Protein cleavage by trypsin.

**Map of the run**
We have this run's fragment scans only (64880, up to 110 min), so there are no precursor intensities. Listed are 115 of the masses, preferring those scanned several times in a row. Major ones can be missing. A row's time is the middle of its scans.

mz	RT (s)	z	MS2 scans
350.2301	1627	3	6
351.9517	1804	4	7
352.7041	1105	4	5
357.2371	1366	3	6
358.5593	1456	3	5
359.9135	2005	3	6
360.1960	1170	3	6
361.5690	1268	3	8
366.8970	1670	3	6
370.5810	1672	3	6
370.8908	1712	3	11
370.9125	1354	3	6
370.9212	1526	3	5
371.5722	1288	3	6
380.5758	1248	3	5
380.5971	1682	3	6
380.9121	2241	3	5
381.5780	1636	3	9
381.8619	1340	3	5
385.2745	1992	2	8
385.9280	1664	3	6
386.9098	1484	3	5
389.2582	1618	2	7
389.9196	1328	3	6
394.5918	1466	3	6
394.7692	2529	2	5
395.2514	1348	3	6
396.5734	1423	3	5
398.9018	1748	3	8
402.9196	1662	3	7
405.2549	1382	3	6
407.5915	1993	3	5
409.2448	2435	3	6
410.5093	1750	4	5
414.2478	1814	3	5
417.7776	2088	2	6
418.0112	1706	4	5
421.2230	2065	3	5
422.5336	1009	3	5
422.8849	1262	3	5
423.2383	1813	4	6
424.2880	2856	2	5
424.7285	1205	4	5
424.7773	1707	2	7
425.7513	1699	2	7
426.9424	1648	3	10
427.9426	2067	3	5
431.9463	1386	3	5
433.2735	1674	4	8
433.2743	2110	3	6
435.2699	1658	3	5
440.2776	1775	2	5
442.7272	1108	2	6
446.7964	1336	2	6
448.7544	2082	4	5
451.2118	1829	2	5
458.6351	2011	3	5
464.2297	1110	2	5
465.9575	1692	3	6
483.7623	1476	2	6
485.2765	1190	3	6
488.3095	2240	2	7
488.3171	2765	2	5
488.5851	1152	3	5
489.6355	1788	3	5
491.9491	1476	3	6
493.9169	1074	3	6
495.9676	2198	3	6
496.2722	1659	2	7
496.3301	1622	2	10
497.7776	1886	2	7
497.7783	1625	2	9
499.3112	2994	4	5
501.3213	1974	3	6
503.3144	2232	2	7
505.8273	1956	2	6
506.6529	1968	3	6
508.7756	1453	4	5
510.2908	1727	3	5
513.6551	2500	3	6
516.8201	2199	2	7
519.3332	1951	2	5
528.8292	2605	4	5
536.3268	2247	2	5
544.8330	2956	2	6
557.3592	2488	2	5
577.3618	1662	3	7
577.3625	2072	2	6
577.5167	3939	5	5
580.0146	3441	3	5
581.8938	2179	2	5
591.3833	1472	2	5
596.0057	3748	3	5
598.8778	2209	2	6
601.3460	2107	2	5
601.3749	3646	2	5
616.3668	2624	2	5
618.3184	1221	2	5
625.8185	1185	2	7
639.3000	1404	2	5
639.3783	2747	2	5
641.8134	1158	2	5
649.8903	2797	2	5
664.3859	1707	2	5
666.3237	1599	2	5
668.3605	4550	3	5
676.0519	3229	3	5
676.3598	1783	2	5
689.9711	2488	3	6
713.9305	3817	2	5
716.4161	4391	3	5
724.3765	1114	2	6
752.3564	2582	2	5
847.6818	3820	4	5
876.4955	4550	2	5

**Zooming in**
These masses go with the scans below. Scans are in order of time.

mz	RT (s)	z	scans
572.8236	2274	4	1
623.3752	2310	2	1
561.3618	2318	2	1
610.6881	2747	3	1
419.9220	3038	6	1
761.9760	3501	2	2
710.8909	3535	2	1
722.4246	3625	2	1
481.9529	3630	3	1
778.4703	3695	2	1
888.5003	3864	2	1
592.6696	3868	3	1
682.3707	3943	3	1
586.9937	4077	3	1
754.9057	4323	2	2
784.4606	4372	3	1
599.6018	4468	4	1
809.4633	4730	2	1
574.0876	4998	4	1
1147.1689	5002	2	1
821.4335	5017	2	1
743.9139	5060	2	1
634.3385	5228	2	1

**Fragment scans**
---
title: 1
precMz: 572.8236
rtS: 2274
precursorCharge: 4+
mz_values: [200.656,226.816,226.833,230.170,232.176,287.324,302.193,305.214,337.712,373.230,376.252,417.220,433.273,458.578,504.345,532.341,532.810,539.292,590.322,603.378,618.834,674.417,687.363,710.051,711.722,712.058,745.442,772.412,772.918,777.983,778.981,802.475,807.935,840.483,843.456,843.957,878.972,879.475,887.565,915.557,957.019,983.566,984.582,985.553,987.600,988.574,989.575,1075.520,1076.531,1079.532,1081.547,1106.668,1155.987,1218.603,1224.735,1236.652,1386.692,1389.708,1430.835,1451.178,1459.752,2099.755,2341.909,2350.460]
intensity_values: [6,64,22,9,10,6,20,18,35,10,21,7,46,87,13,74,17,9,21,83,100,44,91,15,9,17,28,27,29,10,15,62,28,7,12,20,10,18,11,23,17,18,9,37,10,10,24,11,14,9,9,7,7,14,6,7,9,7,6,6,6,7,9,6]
Candidate sequences:
1) [+304.2071]-AGVAAAGIHGDK[+304.2071]SQNQR | 99%
Explained peaks:
ion	m/z
whole tag	305.214
b1	376.252
y3	417.220
b2	433.273
y9+++	458.578
a3	504.345
b3	532.341
y6++	532.810
y7++	590.322
b4	603.378
y8++	618.834
b5	674.417
y9++	687.363
y11++	772.412
y11++ isotope	772.918
b7	802.475
y12++	807.935
y13++	843.456
y13++ isotope	843.957
y14++	878.972
y14++ isotope	879.475
a8	887.565
b8	915.557
y16++	957.019
y8	1236.652

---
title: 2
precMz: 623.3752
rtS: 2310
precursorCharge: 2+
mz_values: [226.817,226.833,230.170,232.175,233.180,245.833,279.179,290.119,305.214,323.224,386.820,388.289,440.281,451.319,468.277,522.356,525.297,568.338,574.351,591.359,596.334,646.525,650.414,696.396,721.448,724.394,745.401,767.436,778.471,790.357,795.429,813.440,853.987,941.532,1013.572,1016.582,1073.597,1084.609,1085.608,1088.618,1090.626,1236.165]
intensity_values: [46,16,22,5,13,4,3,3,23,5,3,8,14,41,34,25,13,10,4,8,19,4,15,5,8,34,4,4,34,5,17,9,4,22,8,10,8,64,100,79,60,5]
Candidate sequences: no peptide assigned

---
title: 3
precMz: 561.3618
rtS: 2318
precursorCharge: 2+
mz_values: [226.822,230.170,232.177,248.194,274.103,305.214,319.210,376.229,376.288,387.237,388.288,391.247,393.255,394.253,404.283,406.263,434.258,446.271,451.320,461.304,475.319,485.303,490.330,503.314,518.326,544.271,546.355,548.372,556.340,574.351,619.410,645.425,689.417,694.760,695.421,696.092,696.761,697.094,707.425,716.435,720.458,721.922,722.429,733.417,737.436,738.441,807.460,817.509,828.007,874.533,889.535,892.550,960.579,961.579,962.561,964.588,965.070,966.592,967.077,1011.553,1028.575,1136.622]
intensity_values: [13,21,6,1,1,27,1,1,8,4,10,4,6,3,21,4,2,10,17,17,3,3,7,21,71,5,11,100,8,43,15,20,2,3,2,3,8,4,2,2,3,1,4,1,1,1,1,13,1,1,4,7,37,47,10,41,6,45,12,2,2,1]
Candidate sequences: unidentified

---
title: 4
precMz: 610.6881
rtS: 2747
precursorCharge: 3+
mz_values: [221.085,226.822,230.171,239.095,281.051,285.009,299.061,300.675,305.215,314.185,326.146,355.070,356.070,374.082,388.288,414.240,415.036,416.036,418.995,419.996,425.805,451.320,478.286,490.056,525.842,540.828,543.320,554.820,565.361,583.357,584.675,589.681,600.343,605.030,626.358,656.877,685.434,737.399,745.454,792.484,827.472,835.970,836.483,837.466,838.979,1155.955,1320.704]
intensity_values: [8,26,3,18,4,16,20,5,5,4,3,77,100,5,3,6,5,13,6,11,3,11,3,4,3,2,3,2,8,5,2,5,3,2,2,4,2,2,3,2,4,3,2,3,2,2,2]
Candidate sequences:
1) [+304.2071]-THGLNPNNLNK[+304.2071] | 90%
Explained peaks:
ion	m/z
b3++	300.675
whole tag	305.215
b5++	414.240
y1	451.320
b2	543.320
y2	565.361
b3	600.343
y4	792.484
b5	827.472

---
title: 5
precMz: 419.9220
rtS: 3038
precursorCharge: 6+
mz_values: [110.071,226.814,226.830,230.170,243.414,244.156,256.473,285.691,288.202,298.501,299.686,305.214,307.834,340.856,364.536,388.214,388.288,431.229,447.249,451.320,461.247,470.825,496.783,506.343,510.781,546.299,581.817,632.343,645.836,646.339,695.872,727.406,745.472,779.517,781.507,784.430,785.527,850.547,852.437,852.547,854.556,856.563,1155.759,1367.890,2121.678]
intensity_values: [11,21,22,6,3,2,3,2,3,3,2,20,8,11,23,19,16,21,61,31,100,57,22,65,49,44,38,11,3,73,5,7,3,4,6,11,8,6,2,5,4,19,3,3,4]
Candidate sequences:
1) [+304.2071]-GVHEGHVAAEVIAGK[+304.2071]K[+304.2071] | 99%
Explained peaks:
ion	m/z
immonium H	110.071
b3++	299.686
whole tag	305.214
b6+++	307.834
b7+++	340.856
b8+++	364.536
b9+++	388.214
b10+++	431.229
y1	451.320
b6++	461.247
y3++	470.825
y4++	506.343
b7++	510.781
b8++	546.299
b9++	581.817
b10++	646.339
b11++	695.872
b4	727.406
b5	784.430

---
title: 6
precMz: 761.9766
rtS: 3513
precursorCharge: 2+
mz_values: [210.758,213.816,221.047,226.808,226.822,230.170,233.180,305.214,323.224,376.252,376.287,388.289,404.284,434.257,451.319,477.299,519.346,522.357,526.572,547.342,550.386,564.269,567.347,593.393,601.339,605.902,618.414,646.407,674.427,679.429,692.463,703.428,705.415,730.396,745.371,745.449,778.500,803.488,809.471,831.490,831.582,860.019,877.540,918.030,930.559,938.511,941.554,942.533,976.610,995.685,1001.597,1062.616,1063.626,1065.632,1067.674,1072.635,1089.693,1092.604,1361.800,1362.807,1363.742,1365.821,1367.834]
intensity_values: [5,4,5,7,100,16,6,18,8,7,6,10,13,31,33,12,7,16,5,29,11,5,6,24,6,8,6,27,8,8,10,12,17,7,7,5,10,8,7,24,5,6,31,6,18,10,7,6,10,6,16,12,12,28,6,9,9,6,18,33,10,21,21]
Candidate sequences:
1) [+304.2071]-ELVGQVAAK[+304.2071] | 99%
Explained peaks:
ion	m/z
whole tag	305.214
b1	434.257
y1	451.319
a2	519.346
y2	522.357
b2	547.342
y3	593.393
a3	618.414
b3	646.407
y4	692.463
b4	703.428
y5-NH3	803.488
b5	831.490
y6	877.540
b6	930.559
y7	976.610
b7	1001.597
b8	1072.635
y8	1089.693
Another precursor seems to contribute: [+304.2071]-VYLEEHK[+304.2071]VEVK[+304.2071] (3+), giving y2 550.386, b2 567.347, y3 679.429, y4 778.500, b4 809.471, b5 938.511

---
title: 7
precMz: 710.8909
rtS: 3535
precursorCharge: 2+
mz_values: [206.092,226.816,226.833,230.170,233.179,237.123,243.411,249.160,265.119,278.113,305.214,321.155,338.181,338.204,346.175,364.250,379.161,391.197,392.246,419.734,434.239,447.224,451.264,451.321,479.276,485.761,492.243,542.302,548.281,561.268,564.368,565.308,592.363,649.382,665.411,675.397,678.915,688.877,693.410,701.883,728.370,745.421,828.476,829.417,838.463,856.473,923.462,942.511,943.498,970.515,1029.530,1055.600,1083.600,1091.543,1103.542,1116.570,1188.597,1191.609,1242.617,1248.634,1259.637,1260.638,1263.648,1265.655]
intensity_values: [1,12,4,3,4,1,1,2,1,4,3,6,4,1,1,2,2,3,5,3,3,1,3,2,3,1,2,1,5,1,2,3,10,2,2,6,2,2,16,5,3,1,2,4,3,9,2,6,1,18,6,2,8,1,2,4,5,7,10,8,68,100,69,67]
Candidate sequences:
1) [+304.2071]-SSLTYNLYR | 99%
Explained peaks:
ion	m/z
whole tag	305.214
y2-NH3	321.155
y2	338.181
a1	364.250
int TYN	379.161
int YNL	391.197
b1	392.246
y3-NH3	434.239
y3	451.264
b2	479.276
int LTYN	492.243
y4-NH3	548.281
a3	564.368
y4	565.308
b3	592.363
a4	665.411
b4-H2O	675.397
b4	693.410
precursor-H2O++	701.883
y5	728.370
a5	828.476
y6	829.417
b5-H2O	838.463
b5	856.473
y7	942.511
b6	970.515
y8	1029.530
a7	1055.600
b7	1083.600

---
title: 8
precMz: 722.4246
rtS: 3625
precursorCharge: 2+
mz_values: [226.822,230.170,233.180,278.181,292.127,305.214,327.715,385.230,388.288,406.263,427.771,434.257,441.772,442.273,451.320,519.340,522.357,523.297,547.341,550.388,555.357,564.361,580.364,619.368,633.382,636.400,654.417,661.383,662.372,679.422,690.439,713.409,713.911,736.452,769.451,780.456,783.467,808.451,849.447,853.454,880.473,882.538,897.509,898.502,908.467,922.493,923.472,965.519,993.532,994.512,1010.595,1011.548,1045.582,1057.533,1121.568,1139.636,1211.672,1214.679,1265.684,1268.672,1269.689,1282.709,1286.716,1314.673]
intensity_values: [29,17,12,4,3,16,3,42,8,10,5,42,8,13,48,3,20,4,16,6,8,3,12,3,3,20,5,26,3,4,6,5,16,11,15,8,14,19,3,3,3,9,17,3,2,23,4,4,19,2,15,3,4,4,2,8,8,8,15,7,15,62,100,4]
Candidate sequences:
1) [+304.2071]-ELNFNAK[+304.2071] | 99%
Explained peaks:
ion	m/z
whole tag	305.214
a1	406.263
b1	434.257
y1	451.320
y2	522.357
b2	547.341
y3-NH3	619.368
a3	633.382
y3	636.400
b3	661.383
precursor-NH3++	713.911
a4	780.456
y4	783.467
b4	808.451
y5	897.509
b5	922.493
b6	993.532
y6	1010.595

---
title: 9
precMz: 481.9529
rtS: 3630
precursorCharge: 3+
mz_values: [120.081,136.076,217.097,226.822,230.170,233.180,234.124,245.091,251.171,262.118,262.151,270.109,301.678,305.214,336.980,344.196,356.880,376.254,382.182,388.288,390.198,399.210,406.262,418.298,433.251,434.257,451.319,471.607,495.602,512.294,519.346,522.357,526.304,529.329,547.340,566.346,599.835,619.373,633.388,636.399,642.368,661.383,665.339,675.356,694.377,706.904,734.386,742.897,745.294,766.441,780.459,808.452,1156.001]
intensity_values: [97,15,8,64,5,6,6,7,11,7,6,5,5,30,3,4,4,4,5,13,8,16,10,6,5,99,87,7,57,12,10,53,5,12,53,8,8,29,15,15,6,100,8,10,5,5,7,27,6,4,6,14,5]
Same neutral mass as scan 8, in a different charge state and at about the same time. The peaks in common include that scan's b1, b2, b3, b4, y1, y2 and y3.
Candidate sequences:
1) [+304.2071]-ELNFNAK[+304.2071] | 98%
Explained peaks:
ion	m/z
immonium F	120.081
int NF-CO	234.124
int NF	262.118
whole tag	305.214
a1	406.262
b1	434.257
y1	451.319
a2	519.346
y2	522.357
b2-H2O	529.329
b2	547.340
y3-NH3	619.373
a3	633.388
y3	636.399
b3	661.383
y4-NH3	766.441
a4	780.459
b4	808.452

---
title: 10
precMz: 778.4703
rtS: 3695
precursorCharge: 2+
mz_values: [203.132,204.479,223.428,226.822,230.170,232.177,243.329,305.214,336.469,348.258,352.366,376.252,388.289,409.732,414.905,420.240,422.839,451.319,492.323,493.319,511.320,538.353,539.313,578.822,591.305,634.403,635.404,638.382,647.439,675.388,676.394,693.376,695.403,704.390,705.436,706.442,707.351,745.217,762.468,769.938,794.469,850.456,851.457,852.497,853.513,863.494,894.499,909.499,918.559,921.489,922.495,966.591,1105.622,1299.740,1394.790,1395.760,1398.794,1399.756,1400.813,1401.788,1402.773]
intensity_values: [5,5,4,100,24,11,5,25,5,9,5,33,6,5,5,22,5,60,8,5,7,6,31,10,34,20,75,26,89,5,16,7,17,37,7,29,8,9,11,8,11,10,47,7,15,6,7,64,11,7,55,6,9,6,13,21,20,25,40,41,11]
Candidate sequences:
1) [+304.2071]-AYVGVDPVK[+304.2071] | 99%
Explained peaks:
ion	m/z
whole tag	305.214
a1	348.258
b1	376.252
y1	451.319
a2	511.320
b2	539.313
b3	638.382
y3	647.439
b4	695.403
y4	762.468
b5	794.469
b6	909.499
y6	918.559
b8	1105.622
Another precursor seems to contribute: [+304.2071]-DGNIFAPSK[+304.2071] (2+), giving y2 538.353, b3 591.305, y3 635.404, b4 704.390, y4 706.442, b5 851.457, y5 853.513, b6 922.495, y6 966.591

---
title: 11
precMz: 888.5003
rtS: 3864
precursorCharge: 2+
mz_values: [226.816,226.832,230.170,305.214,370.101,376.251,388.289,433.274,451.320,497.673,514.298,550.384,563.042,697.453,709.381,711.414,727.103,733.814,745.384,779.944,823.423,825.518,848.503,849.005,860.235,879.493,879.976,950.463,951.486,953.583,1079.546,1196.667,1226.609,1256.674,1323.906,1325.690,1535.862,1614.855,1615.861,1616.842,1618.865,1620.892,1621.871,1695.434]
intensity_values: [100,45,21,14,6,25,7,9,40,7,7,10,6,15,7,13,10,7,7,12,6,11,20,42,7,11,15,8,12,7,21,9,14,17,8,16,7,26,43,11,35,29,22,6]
Candidate sequences:
1) [+304.2071]-AGFENGAQFVK[+304.2071] | 99%
Explained peaks:
ion	m/z
whole tag	305.214
b1	376.251
b2	433.274
y1	451.320
y2	550.384
y3	697.453
b4	709.381
b5	823.423
y4	825.518
precursor-H2O++	879.493
precursor-NH3++	879.976
b7	951.486
y6	953.583
b8	1079.546
y8	1196.667
b9	1226.609
b10	1325.690

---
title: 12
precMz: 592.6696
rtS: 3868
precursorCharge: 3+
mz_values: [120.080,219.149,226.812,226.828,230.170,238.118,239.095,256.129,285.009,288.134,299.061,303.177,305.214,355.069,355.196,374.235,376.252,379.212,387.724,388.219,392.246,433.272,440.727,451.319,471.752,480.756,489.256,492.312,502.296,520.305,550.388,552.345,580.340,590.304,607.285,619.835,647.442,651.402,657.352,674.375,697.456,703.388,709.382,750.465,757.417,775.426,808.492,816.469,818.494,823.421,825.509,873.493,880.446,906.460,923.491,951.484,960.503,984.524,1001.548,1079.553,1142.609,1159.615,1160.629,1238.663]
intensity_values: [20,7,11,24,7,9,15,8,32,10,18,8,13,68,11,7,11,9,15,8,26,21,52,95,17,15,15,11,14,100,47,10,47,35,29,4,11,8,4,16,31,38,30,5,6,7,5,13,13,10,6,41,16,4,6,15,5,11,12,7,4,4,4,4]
Same neutral mass as scan 11, in a different charge state and at about the same time. Recurring here: that scan's b2, b4, b5, b7, y1, y2, y3 and y4.
Candidate sequences:
1) [+304.2071]-AGFENGAQFVK[+304.2071] | 99%
Explained peaks:
ion	m/z
immonium F	120.080
whole tag	305.214
b1	376.252
b2	433.272
y1	451.319
y2	550.388
a3	552.345
b3	580.340
y3	697.456
b4	709.382
y4-NH3	808.492
b5	823.421
y4	825.509
b6	880.446
a7	923.491
b7	951.484
Another precursor seems to contribute: [+304.2071]-SQPGTQGLLTWQR (3+), giving y2 303.177, y3 489.256, b2 520.305, y4 590.304, b4 674.375, y5 703.388, b5 775.426, y6 816.469, y7 873.493, b7 960.503, y8 1001.548, y10 1159.615

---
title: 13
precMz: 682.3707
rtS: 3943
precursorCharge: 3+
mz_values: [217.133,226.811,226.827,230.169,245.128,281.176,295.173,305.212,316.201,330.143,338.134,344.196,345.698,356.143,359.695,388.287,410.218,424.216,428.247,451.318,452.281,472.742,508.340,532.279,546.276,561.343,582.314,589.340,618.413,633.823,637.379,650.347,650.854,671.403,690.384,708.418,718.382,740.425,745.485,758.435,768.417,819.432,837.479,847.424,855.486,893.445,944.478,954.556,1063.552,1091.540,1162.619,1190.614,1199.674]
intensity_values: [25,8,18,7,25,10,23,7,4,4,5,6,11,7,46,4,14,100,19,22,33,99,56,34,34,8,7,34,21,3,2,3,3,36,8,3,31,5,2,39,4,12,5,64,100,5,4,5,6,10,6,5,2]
Candidate sequences:
1) [+304.2071]-FHEEPFVPSYGK[+304.2071] | 99%
Explained peaks:
ion	m/z
int PF-CO	217.133
int PF	245.128
b2++	295.173
whole tag	305.212
int EEP-H2O	338.134
int PFV	344.196
int EEP	356.143
b3++	359.695
b4++	424.216
y5++	428.247
y1	451.318
b1	452.281
b5++	472.742
y2	508.340
b6++	546.276
a2	561.343
b2	589.340
y3	671.403
a3	690.384
b3	718.382
y4-H2O	740.425
y4	758.435
a4	819.432
y5-H2O	837.479
b4	847.424
y5	855.486
b5	944.478
y6	954.556
a6	1063.552
b6	1091.540
a7	1162.619
b7	1190.614

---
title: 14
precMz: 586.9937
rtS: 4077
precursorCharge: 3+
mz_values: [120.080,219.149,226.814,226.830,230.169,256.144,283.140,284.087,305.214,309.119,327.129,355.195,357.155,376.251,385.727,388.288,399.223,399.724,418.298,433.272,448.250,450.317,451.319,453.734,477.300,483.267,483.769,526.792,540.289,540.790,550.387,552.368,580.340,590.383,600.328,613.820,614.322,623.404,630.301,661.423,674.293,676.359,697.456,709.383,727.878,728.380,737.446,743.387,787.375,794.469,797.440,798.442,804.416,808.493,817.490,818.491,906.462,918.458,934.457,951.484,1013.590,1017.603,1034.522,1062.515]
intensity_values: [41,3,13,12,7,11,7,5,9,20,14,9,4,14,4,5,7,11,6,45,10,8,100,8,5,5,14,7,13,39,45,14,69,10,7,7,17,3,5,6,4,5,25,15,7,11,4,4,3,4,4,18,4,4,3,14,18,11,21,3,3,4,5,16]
Compared with scan 11, this peptide measures about 17.03 Da lighter. The peaks in common include that scan's b1, b2, b4, y1, y2 and y3. Moved by the same mass: that scan's b7 to 934.457, b8 to 1062.515.
Candidate sequences:
1) [+304.2071]-AGFEN[-17.0265]GAQFVK[+304.2071] | 65%
2) [+304.2071]-AGFENGAQ[-17.0265]FVK[+304.2071] | 10%
3) something else | 25%
The site of the modification is ambiguous.
Explained peaks (top candidate):
ion	m/z
immonium F	120.080
int EN[-17.0265]G	284.087
whole tag	305.214
b1	376.251
b2	433.272
y1	451.319
y2	550.387
b3	580.340
y3	697.456
b4	709.383
y4-NH3	808.493
a7	906.462
b7	934.457
a8	1034.522
b8	1062.515

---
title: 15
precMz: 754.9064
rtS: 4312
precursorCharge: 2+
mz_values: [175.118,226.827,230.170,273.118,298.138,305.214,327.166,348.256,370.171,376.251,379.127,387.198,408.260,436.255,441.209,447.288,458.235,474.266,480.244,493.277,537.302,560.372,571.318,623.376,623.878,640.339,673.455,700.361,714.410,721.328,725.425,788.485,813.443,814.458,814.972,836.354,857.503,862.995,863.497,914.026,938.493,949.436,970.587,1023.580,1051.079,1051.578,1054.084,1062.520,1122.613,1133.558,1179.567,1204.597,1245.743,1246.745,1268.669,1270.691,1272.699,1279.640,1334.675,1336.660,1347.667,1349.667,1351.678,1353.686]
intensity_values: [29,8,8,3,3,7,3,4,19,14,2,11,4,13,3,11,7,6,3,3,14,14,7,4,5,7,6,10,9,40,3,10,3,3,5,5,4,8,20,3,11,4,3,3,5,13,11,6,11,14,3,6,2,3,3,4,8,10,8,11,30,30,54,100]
Candidate sequences:
1) [+304.2071]-AALMLMFDHR | 30%
2) [+304.2071]-AALLMMFDHR | 10%
3) something else | 60%
The order of two neighbouring residues is in doubt.
Explained peaks (top candidate):
ion	m/z
y1	175.118
whole tag	305.214
a1	348.256
b1	376.251
b2	447.288
b3	560.372
y7	949.436
y8	1062.520
y9	1133.558
Another precursor seems to contribute: [+304.2071]-MTPPGLDK[+304.2071]LPEAVER (3+), giving y4 474.266, b2 537.302, y6 700.361, y7 813.443, y8 1245.743

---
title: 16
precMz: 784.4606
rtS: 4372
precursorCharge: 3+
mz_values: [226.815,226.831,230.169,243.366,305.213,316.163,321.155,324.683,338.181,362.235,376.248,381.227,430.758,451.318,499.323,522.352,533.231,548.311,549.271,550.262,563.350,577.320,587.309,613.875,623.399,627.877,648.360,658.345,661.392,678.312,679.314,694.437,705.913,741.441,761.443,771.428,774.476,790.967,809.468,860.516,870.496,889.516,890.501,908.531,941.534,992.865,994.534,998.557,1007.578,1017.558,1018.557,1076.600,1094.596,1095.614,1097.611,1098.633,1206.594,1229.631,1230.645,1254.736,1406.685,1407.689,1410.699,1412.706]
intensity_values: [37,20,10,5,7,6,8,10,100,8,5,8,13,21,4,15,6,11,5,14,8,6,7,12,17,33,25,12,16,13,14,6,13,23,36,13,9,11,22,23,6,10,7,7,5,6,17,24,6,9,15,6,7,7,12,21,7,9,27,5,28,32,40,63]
Candidate sequences:
1) [+304.2071]-RPILVNGAEVGAVIASPVER | 90%
Explained peaks:
ion	m/z
whole tag	305.213
b6++	499.323
b8++	563.350
y5	587.309
b9++	627.877
y6	658.345
b11++	705.913
b12++	741.441
y7	771.428
b13++	790.967
y8	870.496
y9	941.534
y10	998.557
y11	1097.611
b9	1254.736

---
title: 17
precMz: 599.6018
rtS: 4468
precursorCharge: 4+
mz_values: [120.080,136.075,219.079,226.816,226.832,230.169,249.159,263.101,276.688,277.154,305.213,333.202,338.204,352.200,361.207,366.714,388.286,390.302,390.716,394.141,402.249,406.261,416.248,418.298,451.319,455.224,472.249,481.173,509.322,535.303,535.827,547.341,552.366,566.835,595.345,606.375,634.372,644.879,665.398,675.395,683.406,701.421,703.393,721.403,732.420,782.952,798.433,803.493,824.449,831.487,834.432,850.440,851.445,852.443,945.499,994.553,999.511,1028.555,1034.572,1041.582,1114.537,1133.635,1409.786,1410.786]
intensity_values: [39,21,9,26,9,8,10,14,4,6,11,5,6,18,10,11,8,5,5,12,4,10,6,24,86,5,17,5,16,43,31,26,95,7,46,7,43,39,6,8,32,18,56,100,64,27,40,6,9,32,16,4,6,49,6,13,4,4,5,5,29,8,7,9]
Candidate sequences:
1) [+304.2071]-IEQGVYLVGDK[+304.2071]LPAER | 99%
Explained peaks:
ion	m/z
immonium Y	136.075
whole tag	305.213
a1	390.302
b1	418.298
y4-NH3	455.224
y4	472.249
y6++	509.322
b2	547.341
y7++	566.835
y8++	595.345
y9++	644.879
b3	675.395
y10++	701.421
b4	732.420
y11++	782.952
a5	803.493
b5	831.487
b6	994.553

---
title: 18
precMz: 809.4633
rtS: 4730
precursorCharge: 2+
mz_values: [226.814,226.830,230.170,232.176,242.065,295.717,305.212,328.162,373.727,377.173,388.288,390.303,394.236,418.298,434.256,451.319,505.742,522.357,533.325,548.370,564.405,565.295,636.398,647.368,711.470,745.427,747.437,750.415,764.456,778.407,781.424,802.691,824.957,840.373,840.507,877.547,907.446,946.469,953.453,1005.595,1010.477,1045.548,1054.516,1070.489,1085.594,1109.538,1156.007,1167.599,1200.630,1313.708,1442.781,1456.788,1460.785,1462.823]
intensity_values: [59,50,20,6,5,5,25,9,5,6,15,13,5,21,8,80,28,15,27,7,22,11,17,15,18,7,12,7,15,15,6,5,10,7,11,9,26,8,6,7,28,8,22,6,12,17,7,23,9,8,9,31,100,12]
Candidate sequences:
1) [+304.2071]-IDNMEFLK[+304.2071] | 99%
Explained peaks:
ion	m/z
whole tag	305.212
a1	390.303
b1	418.298
y1	451.319
b2	533.325
y2	564.405
b3	647.368
y3	711.470
a4	750.415
b4	778.407
y4	840.507
b5	907.446
b6	1054.516
y6	1085.594
b7	1167.599
y7	1200.630

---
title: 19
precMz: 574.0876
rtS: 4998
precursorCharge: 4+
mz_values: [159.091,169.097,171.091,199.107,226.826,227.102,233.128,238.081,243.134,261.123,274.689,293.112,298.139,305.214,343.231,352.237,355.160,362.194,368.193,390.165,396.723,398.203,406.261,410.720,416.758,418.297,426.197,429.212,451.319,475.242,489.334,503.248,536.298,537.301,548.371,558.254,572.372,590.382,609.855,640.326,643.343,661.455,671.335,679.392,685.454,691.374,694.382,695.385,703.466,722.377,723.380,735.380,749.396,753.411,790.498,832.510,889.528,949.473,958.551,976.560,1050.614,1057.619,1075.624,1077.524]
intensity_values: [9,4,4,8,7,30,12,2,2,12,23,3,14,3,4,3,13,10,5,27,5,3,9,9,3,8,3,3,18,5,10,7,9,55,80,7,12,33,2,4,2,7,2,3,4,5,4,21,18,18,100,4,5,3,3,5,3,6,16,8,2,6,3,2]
Candidate sequences:
1) [+304.2071]-LATIEGSVPAPYELPK[+304.2071] | 99%
Explained peaks:
ion	m/z
y2++	274.689
whole tag	305.214
int PYE	390.165
b1	418.297
int PAPY	429.212
y1	451.319
b2	489.334
int PYEL	503.248
y2	548.371
int PAPYE	558.254
b3-H2O	572.372
b3	590.382
y8++	609.855
y3	661.455
int PAPYEL	671.335
b4-H2O	685.454
b4	703.466
y4	790.498
b5	832.510
b6	889.528
b7-H2O	958.551
b7	976.560
y6	1050.614
b8-H2O	1057.619
b8	1075.624

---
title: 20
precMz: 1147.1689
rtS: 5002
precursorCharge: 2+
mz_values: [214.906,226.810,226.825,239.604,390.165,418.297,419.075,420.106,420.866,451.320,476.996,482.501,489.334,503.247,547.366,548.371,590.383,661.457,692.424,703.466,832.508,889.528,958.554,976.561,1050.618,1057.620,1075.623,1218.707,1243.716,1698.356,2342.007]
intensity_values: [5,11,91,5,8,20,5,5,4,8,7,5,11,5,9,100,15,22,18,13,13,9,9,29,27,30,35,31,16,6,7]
The same neutral mass as scan 19, at another charge and at about the same time. The peaks in common include scan 19's b5, b6, b7, b8, y1, y2, y3 and y6.
Candidate sequences:
1) [+304.2071]-LATIEGSVPAPYELPK[+304.2071] | 99%
Explained peaks:
ion	m/z
int PYE	390.165
b1	418.297
y1	451.320
b2	489.334
int PYEL	503.247
y2	548.371
b3	590.383
y3	661.457
b4	703.466
b5	832.508
b6	889.528
b7-H2O	958.554
b7	976.561
y6	1050.618
b8-H2O	1057.620
b8	1075.623
y8	1218.707
b10	1243.716

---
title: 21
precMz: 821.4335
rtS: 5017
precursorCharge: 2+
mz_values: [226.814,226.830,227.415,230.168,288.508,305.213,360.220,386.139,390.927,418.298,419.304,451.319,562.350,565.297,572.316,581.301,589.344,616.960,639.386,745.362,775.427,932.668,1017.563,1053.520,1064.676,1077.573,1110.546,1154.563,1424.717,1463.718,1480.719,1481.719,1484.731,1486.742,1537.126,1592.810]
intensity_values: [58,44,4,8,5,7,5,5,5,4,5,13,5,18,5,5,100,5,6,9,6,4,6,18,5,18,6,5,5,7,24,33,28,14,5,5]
Candidate sequences: no reliable match

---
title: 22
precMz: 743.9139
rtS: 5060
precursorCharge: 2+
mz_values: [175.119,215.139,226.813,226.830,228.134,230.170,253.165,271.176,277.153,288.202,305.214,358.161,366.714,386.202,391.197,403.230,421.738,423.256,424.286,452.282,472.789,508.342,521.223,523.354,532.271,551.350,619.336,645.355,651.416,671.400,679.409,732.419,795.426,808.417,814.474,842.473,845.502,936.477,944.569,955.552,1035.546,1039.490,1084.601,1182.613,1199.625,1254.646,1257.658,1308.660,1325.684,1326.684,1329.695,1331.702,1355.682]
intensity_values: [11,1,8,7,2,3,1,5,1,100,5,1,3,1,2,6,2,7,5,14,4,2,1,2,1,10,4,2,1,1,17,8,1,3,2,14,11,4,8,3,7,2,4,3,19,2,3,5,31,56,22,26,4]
Candidate sequences:
1) [+304.2071]-FVQYIEDIR | 99%
Explained peaks:
ion	m/z
y1	175.119
int VQ	228.134
y2-NH3	271.176
int YI	277.153
y2	288.202
whole tag	305.214
int IED	358.161
y3-NH3	386.202
int VQY	391.197
y3	403.230
a1	424.286
b1	452.282
int YIED	521.223
a2	523.354
y4	532.271
b2	551.350
y5	645.355
a3	651.416
b3	679.409
y6	808.417
a4	814.474
b4	842.473
y7	936.477
b5	955.552
y8	1035.546
b6	1084.601
b7	1199.625

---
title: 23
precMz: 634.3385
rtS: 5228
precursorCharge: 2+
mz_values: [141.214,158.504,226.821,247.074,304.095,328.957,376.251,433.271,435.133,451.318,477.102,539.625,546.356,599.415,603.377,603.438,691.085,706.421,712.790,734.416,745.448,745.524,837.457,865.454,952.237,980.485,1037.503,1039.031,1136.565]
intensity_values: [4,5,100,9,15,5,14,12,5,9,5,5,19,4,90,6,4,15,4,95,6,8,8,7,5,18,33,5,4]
Candidate sequences:
1) [+304.2071]-AGLGMMDGVL | 99%
Explained peaks:
ion	m/z
int MD	247.074
int MDG	304.095
b1	376.251
b2	433.271
int GMMD	435.133
b3	546.356
b4	603.377
a5	706.421
b5	734.416
a6	837.457
b6	865.454
b7	980.485
b8	1037.503
b9	1136.565

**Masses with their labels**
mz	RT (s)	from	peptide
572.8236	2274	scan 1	[+304.2071]-AGVAAAGIHGDK[+304.2071]SQNQR
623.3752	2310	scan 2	unassigned
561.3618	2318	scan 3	unassigned
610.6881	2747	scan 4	[+304.2071]-THGLNPNNLNK[+304.2071]
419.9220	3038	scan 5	[+304.2071]-GVHEGHVAAEVIAGK[+304.2071]K[+304.2071]
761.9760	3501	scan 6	[+304.2071]-ELVGQVAAK[+304.2071]
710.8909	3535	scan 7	[+304.2071]-SSLTYNLYR
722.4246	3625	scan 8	[+304.2071]-ELNFNAK[+304.2071]
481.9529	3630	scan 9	[+304.2071]-ELNFNAK[+304.2071]
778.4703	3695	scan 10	[+304.2071]-AYVGVDPVK[+304.2071]
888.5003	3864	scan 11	[+304.2071]-AGFENGAQFVK[+304.2071]
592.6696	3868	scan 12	[+304.2071]-AGFENGAQFVK[+304.2071]
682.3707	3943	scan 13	[+304.2071]-FHEEPFVPSYGK[+304.2071]
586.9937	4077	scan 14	[+304.2071]-AGFEN[-17.0265]GAQFVK[+304.2071] (uncertain)
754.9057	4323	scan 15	[+304.2071]-AALMLMFDHR (only a guess)
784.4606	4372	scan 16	[+304.2071]-RPILVNGAEVGAVIASPVER
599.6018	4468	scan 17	[+304.2071]-IEQGVYLVGDK[+304.2071]LPAER
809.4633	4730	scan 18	[+304.2071]-IDNMEFLK[+304.2071]
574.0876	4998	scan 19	[+304.2071]-LATIEGSVPAPYELPK[+304.2071]
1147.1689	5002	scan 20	[+304.2071]-LATIEGSVPAPYELPK[+304.2071]
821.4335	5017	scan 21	unassigned
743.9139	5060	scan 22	[+304.2071]-FVQYIEDIR
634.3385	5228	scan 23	[+304.2071]-AGLGMMDGVL